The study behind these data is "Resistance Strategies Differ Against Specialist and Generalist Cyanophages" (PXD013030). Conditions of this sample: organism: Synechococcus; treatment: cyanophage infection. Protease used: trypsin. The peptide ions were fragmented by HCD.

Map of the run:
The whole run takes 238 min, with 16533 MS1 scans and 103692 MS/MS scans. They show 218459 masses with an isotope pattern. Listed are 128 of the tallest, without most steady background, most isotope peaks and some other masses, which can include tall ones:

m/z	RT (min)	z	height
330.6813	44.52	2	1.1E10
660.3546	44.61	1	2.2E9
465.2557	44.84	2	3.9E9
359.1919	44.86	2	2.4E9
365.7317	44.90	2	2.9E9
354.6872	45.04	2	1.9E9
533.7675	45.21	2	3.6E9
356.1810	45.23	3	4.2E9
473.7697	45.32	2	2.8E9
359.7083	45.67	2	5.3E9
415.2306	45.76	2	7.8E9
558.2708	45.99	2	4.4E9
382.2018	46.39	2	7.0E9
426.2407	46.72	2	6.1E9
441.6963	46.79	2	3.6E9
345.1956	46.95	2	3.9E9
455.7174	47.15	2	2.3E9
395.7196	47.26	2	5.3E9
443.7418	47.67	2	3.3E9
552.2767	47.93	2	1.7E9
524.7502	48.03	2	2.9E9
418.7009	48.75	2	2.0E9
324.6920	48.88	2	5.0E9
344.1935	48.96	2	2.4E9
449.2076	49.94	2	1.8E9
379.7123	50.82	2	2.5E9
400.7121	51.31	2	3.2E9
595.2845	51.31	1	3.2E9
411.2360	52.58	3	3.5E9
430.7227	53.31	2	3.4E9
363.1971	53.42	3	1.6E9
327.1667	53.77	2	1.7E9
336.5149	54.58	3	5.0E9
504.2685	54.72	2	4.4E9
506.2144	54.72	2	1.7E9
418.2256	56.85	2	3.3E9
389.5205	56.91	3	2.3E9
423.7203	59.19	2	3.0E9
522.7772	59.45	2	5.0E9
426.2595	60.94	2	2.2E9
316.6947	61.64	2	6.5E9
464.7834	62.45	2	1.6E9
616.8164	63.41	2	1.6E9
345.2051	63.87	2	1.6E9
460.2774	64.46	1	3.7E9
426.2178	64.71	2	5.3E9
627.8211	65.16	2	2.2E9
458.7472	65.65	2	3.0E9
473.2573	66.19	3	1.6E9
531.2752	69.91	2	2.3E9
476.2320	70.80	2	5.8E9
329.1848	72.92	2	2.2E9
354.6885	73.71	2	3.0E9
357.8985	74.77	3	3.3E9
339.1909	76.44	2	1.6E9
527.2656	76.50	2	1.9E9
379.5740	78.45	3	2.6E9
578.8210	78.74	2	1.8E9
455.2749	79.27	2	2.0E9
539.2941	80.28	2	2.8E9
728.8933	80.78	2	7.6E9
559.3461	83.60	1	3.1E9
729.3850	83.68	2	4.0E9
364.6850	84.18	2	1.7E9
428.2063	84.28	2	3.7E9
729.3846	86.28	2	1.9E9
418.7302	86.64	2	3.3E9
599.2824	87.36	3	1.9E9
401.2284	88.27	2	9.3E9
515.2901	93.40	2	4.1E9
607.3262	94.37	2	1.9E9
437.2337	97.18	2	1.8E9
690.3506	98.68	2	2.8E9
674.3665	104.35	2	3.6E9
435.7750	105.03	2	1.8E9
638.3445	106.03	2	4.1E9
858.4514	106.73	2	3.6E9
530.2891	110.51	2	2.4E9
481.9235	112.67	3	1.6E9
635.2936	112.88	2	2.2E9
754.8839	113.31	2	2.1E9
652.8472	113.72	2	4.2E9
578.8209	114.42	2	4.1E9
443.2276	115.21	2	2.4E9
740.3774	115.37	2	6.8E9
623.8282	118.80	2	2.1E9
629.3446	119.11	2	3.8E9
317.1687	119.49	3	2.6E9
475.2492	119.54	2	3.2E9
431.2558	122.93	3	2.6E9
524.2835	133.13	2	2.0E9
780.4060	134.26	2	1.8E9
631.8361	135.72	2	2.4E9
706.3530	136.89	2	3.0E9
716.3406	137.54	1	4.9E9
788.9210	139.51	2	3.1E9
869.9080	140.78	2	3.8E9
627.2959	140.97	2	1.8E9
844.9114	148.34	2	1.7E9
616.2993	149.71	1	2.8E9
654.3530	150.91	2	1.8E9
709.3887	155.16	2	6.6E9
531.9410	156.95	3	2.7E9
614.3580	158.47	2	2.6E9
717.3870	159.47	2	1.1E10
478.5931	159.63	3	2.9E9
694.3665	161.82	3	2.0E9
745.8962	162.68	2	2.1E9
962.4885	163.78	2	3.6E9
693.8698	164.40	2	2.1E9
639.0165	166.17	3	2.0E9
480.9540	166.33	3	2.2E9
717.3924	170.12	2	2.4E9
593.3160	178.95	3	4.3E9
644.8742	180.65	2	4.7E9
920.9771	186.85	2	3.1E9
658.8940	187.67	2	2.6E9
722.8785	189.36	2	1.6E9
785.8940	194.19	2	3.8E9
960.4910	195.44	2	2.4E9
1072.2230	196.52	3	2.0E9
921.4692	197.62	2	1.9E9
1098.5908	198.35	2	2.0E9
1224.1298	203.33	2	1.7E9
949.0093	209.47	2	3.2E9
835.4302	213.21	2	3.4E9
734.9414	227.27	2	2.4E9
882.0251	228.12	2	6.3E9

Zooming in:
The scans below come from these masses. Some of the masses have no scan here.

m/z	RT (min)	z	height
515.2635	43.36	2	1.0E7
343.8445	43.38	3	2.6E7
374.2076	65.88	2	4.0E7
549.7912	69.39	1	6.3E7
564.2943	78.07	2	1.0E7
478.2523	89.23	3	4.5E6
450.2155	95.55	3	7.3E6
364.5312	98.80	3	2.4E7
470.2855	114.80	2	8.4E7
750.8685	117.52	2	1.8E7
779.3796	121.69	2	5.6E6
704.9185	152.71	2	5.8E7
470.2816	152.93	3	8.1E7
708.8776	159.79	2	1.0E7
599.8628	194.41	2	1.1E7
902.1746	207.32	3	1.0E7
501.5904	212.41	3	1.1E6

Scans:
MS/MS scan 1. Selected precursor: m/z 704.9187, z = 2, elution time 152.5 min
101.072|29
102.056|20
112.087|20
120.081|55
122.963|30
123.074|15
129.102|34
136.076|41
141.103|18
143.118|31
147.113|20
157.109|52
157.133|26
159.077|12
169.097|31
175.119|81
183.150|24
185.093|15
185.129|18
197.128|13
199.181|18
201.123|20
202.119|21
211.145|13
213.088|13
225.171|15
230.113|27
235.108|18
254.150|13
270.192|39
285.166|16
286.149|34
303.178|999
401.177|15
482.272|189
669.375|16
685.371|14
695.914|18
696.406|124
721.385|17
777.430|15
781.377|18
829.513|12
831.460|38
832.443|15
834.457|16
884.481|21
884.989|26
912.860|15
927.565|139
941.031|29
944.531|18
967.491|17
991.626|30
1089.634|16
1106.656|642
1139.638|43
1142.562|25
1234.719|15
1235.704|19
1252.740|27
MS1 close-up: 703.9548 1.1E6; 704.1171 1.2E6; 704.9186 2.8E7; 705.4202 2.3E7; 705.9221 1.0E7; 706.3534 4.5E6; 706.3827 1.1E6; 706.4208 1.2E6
Peptide call: RLPDVVVLVDQR [99%]
Assigned peaks:
175.119  y1 +R
303.178  y2 +Q
927.565  y8
1139.638  y10 +PD
1252.740  y11 +L
270.192  b2 +RL
482.272  b4 +PD
991.626  b9
1106.656  b10 +D
1234.719  b11 +Q
157.109  y1-H2O
285.166  y2-H2O
286.149  y2-NH3
401.177  y3-NH3
1235.704  y11-NH3
1089.634  b10-NH3
695.914  parent-H2O++
696.406  parent-NH3++
183.150  int. LP-CO
185.093  int. PD-CO
211.145  int. LP
213.088  int. PD
101.072  imm. Q
112.087  imm. R-NH3

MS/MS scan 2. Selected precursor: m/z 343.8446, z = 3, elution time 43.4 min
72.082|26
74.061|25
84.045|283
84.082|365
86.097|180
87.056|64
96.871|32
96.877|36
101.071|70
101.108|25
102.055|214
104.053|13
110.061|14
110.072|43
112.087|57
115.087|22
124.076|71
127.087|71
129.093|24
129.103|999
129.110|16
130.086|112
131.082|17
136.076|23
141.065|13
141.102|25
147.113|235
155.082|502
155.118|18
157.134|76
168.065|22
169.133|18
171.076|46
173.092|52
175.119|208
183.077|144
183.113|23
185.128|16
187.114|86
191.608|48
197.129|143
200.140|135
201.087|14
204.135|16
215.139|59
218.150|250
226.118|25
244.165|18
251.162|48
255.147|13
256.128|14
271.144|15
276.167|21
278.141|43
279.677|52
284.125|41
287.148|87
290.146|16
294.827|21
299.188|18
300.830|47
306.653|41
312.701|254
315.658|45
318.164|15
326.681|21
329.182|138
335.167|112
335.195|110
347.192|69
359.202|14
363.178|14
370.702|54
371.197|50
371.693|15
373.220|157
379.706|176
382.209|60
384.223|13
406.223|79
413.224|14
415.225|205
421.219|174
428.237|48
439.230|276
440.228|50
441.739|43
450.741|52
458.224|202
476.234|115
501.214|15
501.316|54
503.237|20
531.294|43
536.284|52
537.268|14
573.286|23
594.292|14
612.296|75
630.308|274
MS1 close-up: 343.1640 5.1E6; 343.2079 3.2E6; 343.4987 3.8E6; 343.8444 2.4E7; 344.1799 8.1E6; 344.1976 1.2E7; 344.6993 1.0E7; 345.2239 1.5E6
Peptide call: EAAKGPEEAK [99%]
Assigned peaks:
147.113  y1 +K
74.061  y1++
218.150  y2 +A
347.192  y3 +E
476.234  y4 +E
573.286  y5 +P
287.148  y5++
630.308  y6 +G
315.658  y6++
379.706  y7++ +K
415.225  y8++ +A
450.741  y9++ +A
300.830  y9+++
201.087  b2 +EA
129.103  y1-H2O
130.086  y1-NH3
200.140  y2-H2O
329.182  y3-H2O
458.224  y4-H2O
278.141  y5-H2O++
612.296  y6-H2O
306.653  y6-H2O++
370.702  y7-H2O++
406.223  y8-H2O++
441.739  y9-H2O++
183.077  b2-H2O
382.209  b4-H2O
191.608  b4-H2O++
439.230  b5-H2O
536.284  b6-H2O
537.268  b6-NH3
102.055  a1
173.092  a2
284.125  int. GPE
84.045  imm. E-H2O
84.082  imm. K-NH3
101.108  imm. K

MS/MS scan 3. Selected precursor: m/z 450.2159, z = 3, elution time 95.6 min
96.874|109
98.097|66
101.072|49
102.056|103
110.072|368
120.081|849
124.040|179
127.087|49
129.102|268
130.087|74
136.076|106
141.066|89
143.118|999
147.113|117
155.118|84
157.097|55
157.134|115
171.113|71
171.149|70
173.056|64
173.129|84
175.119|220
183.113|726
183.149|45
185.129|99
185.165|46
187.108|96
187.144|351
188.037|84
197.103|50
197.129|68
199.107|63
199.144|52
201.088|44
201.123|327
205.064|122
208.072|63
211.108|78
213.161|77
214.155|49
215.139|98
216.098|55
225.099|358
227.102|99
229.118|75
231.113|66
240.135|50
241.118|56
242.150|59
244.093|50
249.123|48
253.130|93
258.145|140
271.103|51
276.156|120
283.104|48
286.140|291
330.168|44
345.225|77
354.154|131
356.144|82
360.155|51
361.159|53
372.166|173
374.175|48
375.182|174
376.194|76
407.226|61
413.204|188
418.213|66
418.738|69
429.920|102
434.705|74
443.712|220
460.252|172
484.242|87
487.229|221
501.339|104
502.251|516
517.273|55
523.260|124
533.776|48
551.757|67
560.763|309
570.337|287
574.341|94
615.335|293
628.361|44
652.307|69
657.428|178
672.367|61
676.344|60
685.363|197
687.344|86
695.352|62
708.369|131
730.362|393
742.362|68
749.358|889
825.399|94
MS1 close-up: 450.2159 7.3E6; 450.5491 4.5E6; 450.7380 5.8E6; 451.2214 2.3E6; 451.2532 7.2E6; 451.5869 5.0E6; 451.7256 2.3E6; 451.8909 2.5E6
Peptide call: EVFSHPEFSNR [99%]
Assigned peaks:
175.119  y1 +R
376.194  y3 +SN
523.260  y4 +F
652.307  y5 +E
749.358  y6 +P
375.182  y6++
443.712  y7++ +H
560.763  y9++ +FS
374.175  y9+++
229.118  b2 +EV
487.229  b8++
253.130  y4-H2O++
434.705  y7-H2O++
551.757  y9-H2O++
211.108  b2-H2O
102.056  a1
201.123  a2
354.154  int. FSH-H2O
372.166  int. FSH
110.072  imm. H
120.081  imm. F

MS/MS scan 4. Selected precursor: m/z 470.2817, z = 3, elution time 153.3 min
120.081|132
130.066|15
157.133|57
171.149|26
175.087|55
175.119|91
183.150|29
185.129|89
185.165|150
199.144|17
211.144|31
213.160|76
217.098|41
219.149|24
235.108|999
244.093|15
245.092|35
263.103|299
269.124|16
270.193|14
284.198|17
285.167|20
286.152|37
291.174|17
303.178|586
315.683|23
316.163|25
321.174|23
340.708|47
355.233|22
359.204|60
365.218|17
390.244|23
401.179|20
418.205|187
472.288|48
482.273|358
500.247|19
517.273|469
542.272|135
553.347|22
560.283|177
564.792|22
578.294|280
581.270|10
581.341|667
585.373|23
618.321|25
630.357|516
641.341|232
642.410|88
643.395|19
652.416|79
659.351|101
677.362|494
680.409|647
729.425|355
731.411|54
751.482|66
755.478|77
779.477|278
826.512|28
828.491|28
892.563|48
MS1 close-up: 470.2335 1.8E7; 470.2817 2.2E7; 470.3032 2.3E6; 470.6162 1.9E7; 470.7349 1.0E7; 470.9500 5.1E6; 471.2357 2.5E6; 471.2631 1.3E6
The same neutral mass as scan 1, in a different charge state. The peaks in common include that scan's b2, b4, y1 and y2.
Peptide call: RLPDVVVLVDQR [99%]
Assigned peaks:
175.119  y1 +R
303.178  y2 +Q
418.205  y3 +D
517.273  y4 +V
630.357  y5 +L
315.683  y5++
729.425  y6 +V
365.218  y6++
828.491  y7 +V
270.193  b2 +RL
482.273  b4 +PD
581.341  b5 +V
291.174  b5++
680.409  b6 +V
340.708  b6++
779.477  b7 +V
390.244  b7++
892.563  b8 +L
285.167  y2-H2O
286.152  y2-NH3
401.179  y3-NH3
500.247  y4-NH3
553.347  a5
652.416  a6
751.482  a7
171.149  int. VV-CO
183.150  int. LP-CO
185.165  int. VL-CO
199.144  int. VV
211.144  int. LP
213.160  int. VL
244.093  int. DQ

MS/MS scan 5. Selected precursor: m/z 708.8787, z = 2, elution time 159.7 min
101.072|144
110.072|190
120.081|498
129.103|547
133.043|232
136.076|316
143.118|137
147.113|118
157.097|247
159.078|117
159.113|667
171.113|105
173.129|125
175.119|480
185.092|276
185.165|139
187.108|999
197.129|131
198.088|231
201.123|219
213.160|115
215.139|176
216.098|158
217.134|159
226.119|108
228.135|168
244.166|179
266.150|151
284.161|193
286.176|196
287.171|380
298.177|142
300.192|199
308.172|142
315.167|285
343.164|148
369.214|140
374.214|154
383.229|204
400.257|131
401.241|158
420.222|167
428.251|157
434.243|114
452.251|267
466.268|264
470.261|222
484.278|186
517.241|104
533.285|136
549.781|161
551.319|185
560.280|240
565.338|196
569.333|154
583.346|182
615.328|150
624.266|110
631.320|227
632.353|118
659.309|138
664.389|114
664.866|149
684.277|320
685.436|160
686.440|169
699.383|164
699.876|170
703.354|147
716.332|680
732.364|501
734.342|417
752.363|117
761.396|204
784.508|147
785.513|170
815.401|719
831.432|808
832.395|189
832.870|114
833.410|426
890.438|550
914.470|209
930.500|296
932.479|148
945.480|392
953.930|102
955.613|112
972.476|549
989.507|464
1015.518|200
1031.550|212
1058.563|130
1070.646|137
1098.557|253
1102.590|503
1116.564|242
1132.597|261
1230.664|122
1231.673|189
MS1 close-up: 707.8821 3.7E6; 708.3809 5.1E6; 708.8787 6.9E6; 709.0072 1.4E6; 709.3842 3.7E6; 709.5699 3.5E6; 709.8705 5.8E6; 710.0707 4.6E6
Peptide call: ASGVLVEEVTWAR [99%]
Assigned peaks:
175.119  y1 +R
533.285  y4 +TWA
632.353  y5 +V
761.396  y6 +E
890.438  y7 +E
989.507  y8 +V
1102.590  y9 +L
159.078  b2 +AS
216.098  b3 +G
315.167  b4 +V
428.251  b5 +L
615.328  y5-NH3
972.476  y8-NH3
198.088  b3-H2O
287.171  a4
400.257  a5
699.876  parent-H2O++

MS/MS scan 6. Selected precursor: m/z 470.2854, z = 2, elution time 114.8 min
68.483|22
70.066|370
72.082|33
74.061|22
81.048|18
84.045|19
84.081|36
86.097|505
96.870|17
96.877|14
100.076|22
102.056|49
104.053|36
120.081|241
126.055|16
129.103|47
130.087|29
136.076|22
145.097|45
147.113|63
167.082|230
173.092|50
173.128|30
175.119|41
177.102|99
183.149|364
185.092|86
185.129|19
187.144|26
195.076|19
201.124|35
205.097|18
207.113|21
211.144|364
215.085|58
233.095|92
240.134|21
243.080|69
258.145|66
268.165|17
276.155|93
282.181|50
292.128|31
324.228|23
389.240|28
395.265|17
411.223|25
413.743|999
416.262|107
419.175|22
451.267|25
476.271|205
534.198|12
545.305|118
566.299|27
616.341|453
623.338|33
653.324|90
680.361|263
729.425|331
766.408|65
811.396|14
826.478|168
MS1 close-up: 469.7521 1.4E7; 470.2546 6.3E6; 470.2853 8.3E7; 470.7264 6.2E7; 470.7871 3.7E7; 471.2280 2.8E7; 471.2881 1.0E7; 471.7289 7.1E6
Peptide call: IPLAEGLAR [99%]
Assigned peaks:
175.119  y1 +R
416.262  y4 +GLA
545.305  y5 +E
616.341  y6 +A
729.425  y7 +L
826.478  y8 +P
413.743  y8++
211.144  b2 +IP
324.228  b3 +L
395.265  b4 +A
183.149  a2
185.129  int. LA
282.181  int. PLA
411.223  int. PLAE
70.066  imm. P
84.045  imm. E-H2O
86.097  imm. L/I
102.056  imm. E

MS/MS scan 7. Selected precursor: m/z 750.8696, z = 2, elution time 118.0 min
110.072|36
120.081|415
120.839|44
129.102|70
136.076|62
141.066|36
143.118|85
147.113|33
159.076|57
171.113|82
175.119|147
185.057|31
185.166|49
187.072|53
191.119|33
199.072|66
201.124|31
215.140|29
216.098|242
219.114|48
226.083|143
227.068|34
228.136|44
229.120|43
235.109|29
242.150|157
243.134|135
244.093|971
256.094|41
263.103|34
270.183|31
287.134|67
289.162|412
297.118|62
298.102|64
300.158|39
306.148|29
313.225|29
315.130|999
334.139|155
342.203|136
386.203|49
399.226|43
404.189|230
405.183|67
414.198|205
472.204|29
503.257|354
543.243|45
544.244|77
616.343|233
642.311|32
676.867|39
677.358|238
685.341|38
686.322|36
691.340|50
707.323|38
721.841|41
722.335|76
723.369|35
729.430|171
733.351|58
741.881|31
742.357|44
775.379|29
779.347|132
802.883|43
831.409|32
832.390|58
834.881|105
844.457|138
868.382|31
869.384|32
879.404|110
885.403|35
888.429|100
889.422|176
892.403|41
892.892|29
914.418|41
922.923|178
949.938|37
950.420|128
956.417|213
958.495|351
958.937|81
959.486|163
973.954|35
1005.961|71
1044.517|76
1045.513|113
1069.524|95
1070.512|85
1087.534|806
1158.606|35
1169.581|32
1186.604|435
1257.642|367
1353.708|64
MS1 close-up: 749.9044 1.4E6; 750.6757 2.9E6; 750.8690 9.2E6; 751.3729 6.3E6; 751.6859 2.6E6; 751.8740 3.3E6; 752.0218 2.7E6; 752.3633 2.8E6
Peptide call: NEAVENDLIVDNR [99%]
Assigned peaks:
175.119  y1 +R
289.162  y2 +N
404.189  y3 +D
503.257  y4 +V
616.343  y5 +I
729.430  y6 +L
844.457  y7 +D
958.495  y8 +N
1087.534  y9 +E
1186.604  y10 +V
1257.642  y11 +A
244.093  b2 +NE
315.130  b3 +A
414.198  b4 +V
543.243  b5 +E
885.403  b8 +NDL
1069.524  y9-H2O
1070.512  y9-NH3
1169.581  y10-NH3
685.341  y12-NH3++
226.083  b2-H2O
227.068  b2-NH3
297.118  b3-H2O
298.102  b3-NH3
216.098  a2
287.134  a3
386.203  a4
742.357  parent-NH3++
143.118  int. AV-CO
171.113  int. AV
201.124  int. VE-CO
229.120  int. VE
300.158  int. EAV
342.203  int. DLI
472.204  int. ENDL

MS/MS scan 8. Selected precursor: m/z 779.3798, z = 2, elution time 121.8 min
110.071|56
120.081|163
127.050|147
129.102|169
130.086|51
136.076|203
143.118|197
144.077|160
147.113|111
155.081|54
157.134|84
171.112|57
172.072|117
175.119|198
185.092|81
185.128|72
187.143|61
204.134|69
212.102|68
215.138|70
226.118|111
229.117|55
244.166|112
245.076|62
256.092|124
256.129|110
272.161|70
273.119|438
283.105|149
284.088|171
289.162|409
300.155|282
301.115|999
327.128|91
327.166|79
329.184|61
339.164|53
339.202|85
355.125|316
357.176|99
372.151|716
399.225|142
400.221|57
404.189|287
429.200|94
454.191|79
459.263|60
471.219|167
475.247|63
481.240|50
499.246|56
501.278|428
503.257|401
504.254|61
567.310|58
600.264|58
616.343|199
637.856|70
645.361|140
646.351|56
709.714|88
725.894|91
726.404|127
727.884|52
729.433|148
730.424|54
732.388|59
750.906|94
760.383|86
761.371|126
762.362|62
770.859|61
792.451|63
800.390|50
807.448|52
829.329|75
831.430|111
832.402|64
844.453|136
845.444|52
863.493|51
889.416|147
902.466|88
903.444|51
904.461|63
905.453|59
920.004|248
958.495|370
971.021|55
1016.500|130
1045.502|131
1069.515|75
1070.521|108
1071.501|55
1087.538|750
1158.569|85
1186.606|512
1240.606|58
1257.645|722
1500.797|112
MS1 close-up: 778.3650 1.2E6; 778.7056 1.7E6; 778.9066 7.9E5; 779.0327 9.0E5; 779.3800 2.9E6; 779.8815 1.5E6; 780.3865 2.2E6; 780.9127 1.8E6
Compared with scan 7, the neutral mass is about 57.02 Da heavier. The peaks in common include that scan's y4, y5, y6, y7, y8, y9, y10 and y11. Shifted by that mass: that scan's b2 to 301.115, b3 to 372.151, b4 to 471.219, b5 to 600.264.
Peptide call: (+57.02)-NEAVENDLIVDNR [75%]; alternatively NE(+57.02)AVENDLIVDNR [10%]
Assigned peaks for the first candidate:
175.119  y1 +R
289.162  y2 +N
404.189  y3 +D
503.257  y4 +V
616.343  y5 +I
729.433  y6 +L
844.453  y7 +D
958.495  y8 +N
1087.538  y9 +E
1186.606  y10 +V
1257.645  y11 +A
172.072  b1 +(+57.02)-N
301.115  b2 +E
372.151  b3 +A
471.219  b4 +V
600.264  b5 +E
829.329  b7 +ND
1070.521  y9-NH3
283.105  b2-H2O
284.088  b2-NH3
355.125  b3-NH3
454.191  b4-NH3
144.077  a1
273.119  a2
770.859  parent-NH3++
143.118  int. AV-CO
171.112  int. AV
229.117  int. VE
300.155  int. EAV
429.200  int. EAVE

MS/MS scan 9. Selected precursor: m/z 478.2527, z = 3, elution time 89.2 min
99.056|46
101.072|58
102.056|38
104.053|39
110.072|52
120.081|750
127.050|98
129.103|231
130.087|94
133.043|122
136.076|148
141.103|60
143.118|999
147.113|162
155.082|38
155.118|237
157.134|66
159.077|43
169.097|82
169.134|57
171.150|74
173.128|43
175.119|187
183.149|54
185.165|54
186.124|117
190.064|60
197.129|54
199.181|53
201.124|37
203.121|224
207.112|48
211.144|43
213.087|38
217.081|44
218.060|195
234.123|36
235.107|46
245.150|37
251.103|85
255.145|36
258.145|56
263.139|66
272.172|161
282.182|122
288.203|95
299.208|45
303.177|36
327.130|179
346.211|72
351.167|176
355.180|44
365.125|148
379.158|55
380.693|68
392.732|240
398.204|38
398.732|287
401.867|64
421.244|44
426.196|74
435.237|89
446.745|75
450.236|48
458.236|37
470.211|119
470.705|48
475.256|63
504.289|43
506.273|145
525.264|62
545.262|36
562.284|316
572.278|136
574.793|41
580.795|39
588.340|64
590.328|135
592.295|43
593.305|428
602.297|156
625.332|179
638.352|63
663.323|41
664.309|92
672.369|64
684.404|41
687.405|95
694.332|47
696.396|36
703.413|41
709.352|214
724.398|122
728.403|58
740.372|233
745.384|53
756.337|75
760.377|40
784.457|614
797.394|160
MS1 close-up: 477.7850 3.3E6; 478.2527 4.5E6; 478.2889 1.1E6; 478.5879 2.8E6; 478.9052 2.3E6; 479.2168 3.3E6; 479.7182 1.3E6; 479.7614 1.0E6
Peptide call: IK(+57.02)PGGDVFSEAQK [35%]; alternatively (+57.02)-IKPGGDVFSEAQK [35%]
Assigned peaks for the first candidate:
147.113  y1 +K
346.211  y3 +AQ
475.256  y4 +E
562.284  y5 +S
709.352  y6 +F
355.180  y6++
299.208  b2 +IK(+57.02)
625.332  b6
724.398  b7 +V
129.103  y1-H2O
130.087  y1-NH3
258.145  y2-NH3
545.262  y5-NH3
282.182  b2-NH3
141.103  b2-H2O++
327.130  int. PGGD
426.196  int. PGGDV
101.072  imm. Q
102.056  imm. E
120.081  imm. F

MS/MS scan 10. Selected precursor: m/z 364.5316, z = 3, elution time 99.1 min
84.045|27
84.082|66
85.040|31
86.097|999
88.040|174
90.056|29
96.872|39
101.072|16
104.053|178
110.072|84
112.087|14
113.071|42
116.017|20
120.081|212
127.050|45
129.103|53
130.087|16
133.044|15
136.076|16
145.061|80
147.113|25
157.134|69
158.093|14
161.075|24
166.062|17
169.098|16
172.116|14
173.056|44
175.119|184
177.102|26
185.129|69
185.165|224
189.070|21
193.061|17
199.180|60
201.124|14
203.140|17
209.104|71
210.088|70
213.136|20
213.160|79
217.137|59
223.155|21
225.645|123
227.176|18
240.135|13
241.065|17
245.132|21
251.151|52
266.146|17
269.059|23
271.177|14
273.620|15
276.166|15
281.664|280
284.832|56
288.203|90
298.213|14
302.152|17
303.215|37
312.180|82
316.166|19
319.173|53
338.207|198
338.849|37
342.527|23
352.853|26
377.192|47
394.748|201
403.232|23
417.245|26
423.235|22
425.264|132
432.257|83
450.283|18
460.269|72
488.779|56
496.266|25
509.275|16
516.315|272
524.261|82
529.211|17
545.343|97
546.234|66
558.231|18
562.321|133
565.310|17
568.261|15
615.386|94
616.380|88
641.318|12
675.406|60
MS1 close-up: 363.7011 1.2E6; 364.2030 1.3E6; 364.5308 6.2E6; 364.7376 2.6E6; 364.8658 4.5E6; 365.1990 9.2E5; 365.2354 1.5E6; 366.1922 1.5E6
Peptide call: unassigned

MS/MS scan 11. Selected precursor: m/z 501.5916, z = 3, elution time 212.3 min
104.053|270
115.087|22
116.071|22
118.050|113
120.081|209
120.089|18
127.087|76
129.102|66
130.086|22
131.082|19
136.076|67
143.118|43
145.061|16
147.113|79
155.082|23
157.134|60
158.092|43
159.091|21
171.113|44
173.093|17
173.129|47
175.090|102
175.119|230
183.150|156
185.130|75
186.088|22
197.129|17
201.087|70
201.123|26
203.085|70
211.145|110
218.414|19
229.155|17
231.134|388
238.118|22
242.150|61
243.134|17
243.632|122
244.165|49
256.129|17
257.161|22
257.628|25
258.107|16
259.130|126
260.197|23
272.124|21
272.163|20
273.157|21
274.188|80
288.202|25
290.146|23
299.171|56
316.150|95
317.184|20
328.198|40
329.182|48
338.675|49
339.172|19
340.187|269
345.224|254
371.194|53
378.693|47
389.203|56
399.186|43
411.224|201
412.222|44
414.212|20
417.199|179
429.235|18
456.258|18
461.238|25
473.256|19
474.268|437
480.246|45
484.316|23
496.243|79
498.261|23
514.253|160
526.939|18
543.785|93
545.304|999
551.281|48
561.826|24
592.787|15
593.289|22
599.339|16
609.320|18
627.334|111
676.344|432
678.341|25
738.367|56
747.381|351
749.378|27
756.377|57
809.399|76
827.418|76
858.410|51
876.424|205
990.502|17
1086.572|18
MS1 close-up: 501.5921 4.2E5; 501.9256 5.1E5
Peptide call: (+42.01)-SLGTP(+15.99)LEAMAEAVR [90%]
Assigned peaks:
175.119  y1 +R
274.188  y2 +V
345.224  y3 +A
474.268  y4 +E
545.304  y5 +A
273.157  y5++
676.344  y6 +M
338.675  y6++
747.381  y7 +A
876.424  y8 +E
243.134  b2 +(+42.01)-SL
514.253  b5 +GTP(+15.99)
627.334  b6 +L
756.377  b7 +E
827.418  b8 +A
158.092  y1-NH3
257.161  y2-NH3
328.198  y3-NH3
456.258  y4-H2O
858.410  y8-H2O
496.243  b5-H2O
609.320  b6-H2O
738.367  b7-H2O
809.399  b8-H2O
272.163  a3
599.339  a6
143.118  int. LG-CO
171.113  int. LG
173.093  int. EA-CO
175.090  int. AM-CO
201.087  int. EA
203.085  int. AM
272.124  int. GTP(+15.99)
371.194  int. AEAV
104.053  imm. M

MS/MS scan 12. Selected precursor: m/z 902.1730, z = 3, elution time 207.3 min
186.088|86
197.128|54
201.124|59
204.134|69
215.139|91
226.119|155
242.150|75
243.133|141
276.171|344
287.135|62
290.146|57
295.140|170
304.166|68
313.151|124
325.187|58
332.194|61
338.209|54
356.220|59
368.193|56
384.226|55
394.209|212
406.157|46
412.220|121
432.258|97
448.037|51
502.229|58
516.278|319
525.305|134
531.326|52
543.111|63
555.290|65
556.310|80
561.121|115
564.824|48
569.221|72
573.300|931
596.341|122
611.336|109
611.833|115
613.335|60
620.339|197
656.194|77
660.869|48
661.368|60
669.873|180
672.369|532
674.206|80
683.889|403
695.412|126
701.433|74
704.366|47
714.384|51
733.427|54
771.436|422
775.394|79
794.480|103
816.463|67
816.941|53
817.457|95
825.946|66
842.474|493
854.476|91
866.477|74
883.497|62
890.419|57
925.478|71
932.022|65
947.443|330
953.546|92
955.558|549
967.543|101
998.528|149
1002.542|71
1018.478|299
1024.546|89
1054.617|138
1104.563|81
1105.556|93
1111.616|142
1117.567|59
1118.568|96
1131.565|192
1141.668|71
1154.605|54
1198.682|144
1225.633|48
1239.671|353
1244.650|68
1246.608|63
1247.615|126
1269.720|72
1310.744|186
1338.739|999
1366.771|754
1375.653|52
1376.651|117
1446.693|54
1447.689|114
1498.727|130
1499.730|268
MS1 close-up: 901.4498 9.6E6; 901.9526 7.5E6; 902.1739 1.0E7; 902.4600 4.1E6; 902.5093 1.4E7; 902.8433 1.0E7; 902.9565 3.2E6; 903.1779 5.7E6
Peptide call: GQTVLDRLDLQVPAGSVLAVVGPSGAGK [99%]
Assigned peaks:
204.134  y2 +GK
332.194  y4 +GA
516.278  y6 +PS
573.300  y7 +G
672.369  y8 +V
771.436  y9 +V
842.474  y10 +A
955.558  y11 +L
1054.617  y12 +V
1141.668  y13 +S
1198.682  y14 +G
1269.720  y15 +A
1366.771  y16 +P
683.889  y16++
733.427  y17++ +V
186.088  b2 +GQ
287.135  b3 +T
883.497  b8
998.528  b9 +D
1111.616  b10 +L
556.310  b10++
1239.671  b11 +Q
620.339  b11++
1338.739  b12 +V
669.873  b12++
825.946  b16++
932.022  b18++ +VL
967.543  b19++ +A
555.290  y7-H2O
368.193  b4-H2O
866.477  b8-NH3
611.336  b11-H2O++
660.869  b12-H2O++
816.941  b16-H2O++
1310.744  a12
197.128  int. VP
201.124  int. TV
226.119  int. PAG
242.150  int. LQ
313.151  int. PAGS
325.187  int. QVP
412.220  int. PAGSV
525.305  int. PAGSVL
611.833  b11-H2O++ isotope
661.368  b12-H2O++ isotope

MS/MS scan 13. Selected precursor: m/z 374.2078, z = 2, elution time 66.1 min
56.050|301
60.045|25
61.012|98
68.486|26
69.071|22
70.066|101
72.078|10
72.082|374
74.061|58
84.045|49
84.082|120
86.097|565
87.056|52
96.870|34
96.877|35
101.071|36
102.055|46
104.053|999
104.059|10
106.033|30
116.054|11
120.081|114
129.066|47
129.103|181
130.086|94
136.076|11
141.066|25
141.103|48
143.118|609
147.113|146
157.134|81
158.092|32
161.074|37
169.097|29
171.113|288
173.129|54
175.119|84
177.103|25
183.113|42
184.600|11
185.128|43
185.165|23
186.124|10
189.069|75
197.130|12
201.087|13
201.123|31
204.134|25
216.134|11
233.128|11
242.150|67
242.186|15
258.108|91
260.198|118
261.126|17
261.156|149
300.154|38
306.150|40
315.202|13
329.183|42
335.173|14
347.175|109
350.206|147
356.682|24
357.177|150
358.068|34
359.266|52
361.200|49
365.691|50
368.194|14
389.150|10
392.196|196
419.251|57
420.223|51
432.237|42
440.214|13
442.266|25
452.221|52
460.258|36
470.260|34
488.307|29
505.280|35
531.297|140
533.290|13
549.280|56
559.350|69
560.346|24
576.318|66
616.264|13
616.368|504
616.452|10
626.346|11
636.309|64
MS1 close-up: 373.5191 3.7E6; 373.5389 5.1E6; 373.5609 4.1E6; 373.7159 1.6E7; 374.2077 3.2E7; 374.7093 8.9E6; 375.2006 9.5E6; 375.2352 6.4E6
Peptide call: MGAEVIK [99%]
Assigned peaks:
147.113  y1 +K
260.198  y2 +I
359.266  y3 +V
488.307  y4 +E
559.350  y5 +A
616.368  y6 +G
189.069  b2 +MG
389.150  b4 +AE
129.103  y1-H2O
130.086  y1-NH3
242.186  y2-H2O
161.074  a2
365.691  parent-NH3++
258.108  int. GAE
300.154  int. AEV
357.177  int. GAEV
72.082  imm. V
84.045  imm. E-H2O
84.082  imm. K-NH3
86.097  imm. L/I
102.055  imm. E
104.053  imm. M

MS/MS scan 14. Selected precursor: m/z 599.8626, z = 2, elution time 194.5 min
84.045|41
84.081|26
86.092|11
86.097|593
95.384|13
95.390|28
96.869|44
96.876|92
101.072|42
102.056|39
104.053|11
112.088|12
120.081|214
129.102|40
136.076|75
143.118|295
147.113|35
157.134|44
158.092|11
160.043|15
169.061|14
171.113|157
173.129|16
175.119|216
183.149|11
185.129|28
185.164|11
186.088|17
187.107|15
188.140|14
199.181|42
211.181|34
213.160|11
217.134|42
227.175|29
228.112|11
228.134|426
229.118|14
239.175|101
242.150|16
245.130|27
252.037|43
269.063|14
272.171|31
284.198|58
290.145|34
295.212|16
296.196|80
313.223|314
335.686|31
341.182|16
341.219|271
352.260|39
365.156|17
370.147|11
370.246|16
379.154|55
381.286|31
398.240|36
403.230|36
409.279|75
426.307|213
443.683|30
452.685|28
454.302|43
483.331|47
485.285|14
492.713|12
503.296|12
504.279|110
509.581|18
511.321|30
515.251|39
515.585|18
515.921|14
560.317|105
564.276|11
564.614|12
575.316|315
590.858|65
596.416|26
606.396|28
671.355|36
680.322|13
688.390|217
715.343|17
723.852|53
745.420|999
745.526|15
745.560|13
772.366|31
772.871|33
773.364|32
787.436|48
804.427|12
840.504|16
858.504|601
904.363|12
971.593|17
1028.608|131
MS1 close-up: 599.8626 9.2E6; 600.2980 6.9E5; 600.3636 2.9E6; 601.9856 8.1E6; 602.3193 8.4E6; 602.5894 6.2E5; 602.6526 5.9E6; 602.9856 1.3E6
Peptide call: GLGLLGIATLDR [99%]
Assigned peaks:
175.119  y1 +R
290.145  y2 +D
403.230  y3 +L
504.279  y4 +T
575.316  y5 +A
745.420  y7 +GI
858.504  y8 +L
971.593  y9 +L
1028.608  y10 +G
171.113  b2 +GL
228.134  b3 +G
341.219  b4 +L
454.302  b5 +L
511.321  b6 +G
158.092  y1-NH3
606.396  b7-H2O
143.118  a2
313.223  a4
426.307  a5
483.331  a6
590.858  parent-H2O++
157.134  int. IA-CO
185.129  int. IA
199.181  int. LL-CO
227.175  int. LL
229.118  int. LD
242.150  int. GIA
284.198  int. LGL
86.097  imm. L/I
112.088  imm. R-NH3

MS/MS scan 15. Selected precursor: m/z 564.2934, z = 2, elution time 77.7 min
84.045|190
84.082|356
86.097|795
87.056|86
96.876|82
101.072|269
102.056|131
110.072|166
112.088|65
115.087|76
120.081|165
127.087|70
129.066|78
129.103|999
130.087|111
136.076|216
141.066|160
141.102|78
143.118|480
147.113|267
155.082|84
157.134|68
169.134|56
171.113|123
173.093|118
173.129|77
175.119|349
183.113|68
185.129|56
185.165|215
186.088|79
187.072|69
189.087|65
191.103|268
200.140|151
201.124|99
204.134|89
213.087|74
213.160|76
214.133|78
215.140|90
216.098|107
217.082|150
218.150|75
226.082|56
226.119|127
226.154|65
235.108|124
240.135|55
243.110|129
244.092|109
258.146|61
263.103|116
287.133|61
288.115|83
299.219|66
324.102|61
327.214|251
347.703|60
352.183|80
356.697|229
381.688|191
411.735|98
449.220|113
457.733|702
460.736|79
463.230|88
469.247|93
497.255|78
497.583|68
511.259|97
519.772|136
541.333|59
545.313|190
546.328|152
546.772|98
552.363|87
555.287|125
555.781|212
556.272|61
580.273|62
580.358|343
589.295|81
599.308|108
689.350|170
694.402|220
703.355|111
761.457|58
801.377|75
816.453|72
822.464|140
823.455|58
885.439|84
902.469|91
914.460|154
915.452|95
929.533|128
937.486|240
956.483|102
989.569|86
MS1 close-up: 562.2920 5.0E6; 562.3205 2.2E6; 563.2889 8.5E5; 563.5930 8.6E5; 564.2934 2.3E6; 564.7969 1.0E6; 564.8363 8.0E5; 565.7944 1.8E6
Peptide call: GRLPGVNQDTA [99%]
Assigned peaks:
191.103  y2 +TA
801.377  y8
914.460  y9 +L
214.133  b2 +GR
327.214  b3 +L
580.358  b6 +PGV
694.402  b7 +N
347.703  b7++
822.464  b8 +Q
411.735  b8++
937.486  b9 +D
469.247  b9++
519.772  b10++ +T
173.093  y2-H2O
460.736  b9-NH3++
511.259  b10-NH3++
299.219  a3
552.363  a6
555.287  parent-H2O++
555.781  parent-NH3++
84.045  imm. Q-NH3
86.097  imm. L/I
87.056  imm. N
101.072  imm. Q
112.088  imm. R-NH3

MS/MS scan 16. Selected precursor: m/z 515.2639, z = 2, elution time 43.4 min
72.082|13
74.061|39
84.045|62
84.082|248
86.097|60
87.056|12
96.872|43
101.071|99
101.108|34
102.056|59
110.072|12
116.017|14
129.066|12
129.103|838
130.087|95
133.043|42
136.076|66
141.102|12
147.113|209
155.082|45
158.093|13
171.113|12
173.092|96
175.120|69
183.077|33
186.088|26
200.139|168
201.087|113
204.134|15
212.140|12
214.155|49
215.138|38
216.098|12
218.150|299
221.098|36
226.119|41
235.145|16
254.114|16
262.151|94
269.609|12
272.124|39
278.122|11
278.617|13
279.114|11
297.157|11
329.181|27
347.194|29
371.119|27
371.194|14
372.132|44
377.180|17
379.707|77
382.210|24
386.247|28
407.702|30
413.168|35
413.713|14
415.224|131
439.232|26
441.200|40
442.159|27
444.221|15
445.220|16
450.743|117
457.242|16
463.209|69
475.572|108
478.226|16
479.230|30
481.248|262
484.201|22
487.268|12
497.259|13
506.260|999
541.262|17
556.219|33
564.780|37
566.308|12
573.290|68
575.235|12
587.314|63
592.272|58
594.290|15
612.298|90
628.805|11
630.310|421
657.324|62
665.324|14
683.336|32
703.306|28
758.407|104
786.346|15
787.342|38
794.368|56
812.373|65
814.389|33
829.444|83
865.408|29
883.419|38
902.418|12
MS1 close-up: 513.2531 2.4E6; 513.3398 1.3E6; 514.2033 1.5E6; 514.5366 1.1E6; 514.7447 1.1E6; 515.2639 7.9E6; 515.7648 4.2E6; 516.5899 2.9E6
Same neutral mass as scan 2, at another charge and at about the same time. Recurring here: scan 2's y1, y2, y3, y5, y6, y7++, y8++ and y9++.
Peptide call: EAAKGPEEAK [99%]
Assigned peaks:
147.113  y1 +K
218.150  y2 +A
347.194  y3 +E
573.290  y5 +PE
630.310  y6 +G
758.407  y7 +K
379.707  y7++
829.444  y8 +A
415.224  y8++
450.743  y9++ +A
201.087  b2 +EA
272.124  b3 +A
457.242  b5 +KG
683.336  b7 +PE
812.373  b8 +E
883.419  b9 +A
129.103  y1-H2O
130.087  y1-NH3
200.139  y2-H2O
329.181  y3-H2O
612.298  y6-H2O
371.194  y7-NH3++
183.077  b2-H2O
254.114  b3-H2O
382.210  b4-H2O
439.232  b5-H2O
665.324  b7-H2O
794.368  b8-H2O
865.408  b9-H2O
102.056  a1
173.092  a2
506.260  parent-H2O++
155.082  int. GP
413.168  int. GPEE
84.045  imm. E-H2O
84.082  imm. K-NH3
101.108  imm. K

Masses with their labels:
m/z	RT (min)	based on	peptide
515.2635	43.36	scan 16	EAAKGPEEAK
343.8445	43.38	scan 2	EAAKGPEEAK
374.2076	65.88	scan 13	MGAEVIK
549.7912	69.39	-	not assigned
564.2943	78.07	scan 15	GRLPGVNQDTA
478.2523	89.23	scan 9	IK(+57.02)PGGDVFSEAQK (only a guess)
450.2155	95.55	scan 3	EVFSHPEFSNR
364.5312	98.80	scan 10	not assigned
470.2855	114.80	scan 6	IPLAEGLAR
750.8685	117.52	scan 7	NEAVENDLIVDNR
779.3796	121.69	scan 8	(+57.02)-NEAVENDLIVDNR (site uncertain)
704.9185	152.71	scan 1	RLPDVVVLVDQR
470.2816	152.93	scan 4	RLPDVVVLVDQR
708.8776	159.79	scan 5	ASGVLVEEVTWAR
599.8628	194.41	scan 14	GLGLLGIATLDR
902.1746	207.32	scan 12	GQTVLDRLDLQVPAGSVLAVVGPSGAGK
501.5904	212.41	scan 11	(+42.01)-SLGTP(+15.99)LEAMAEAVR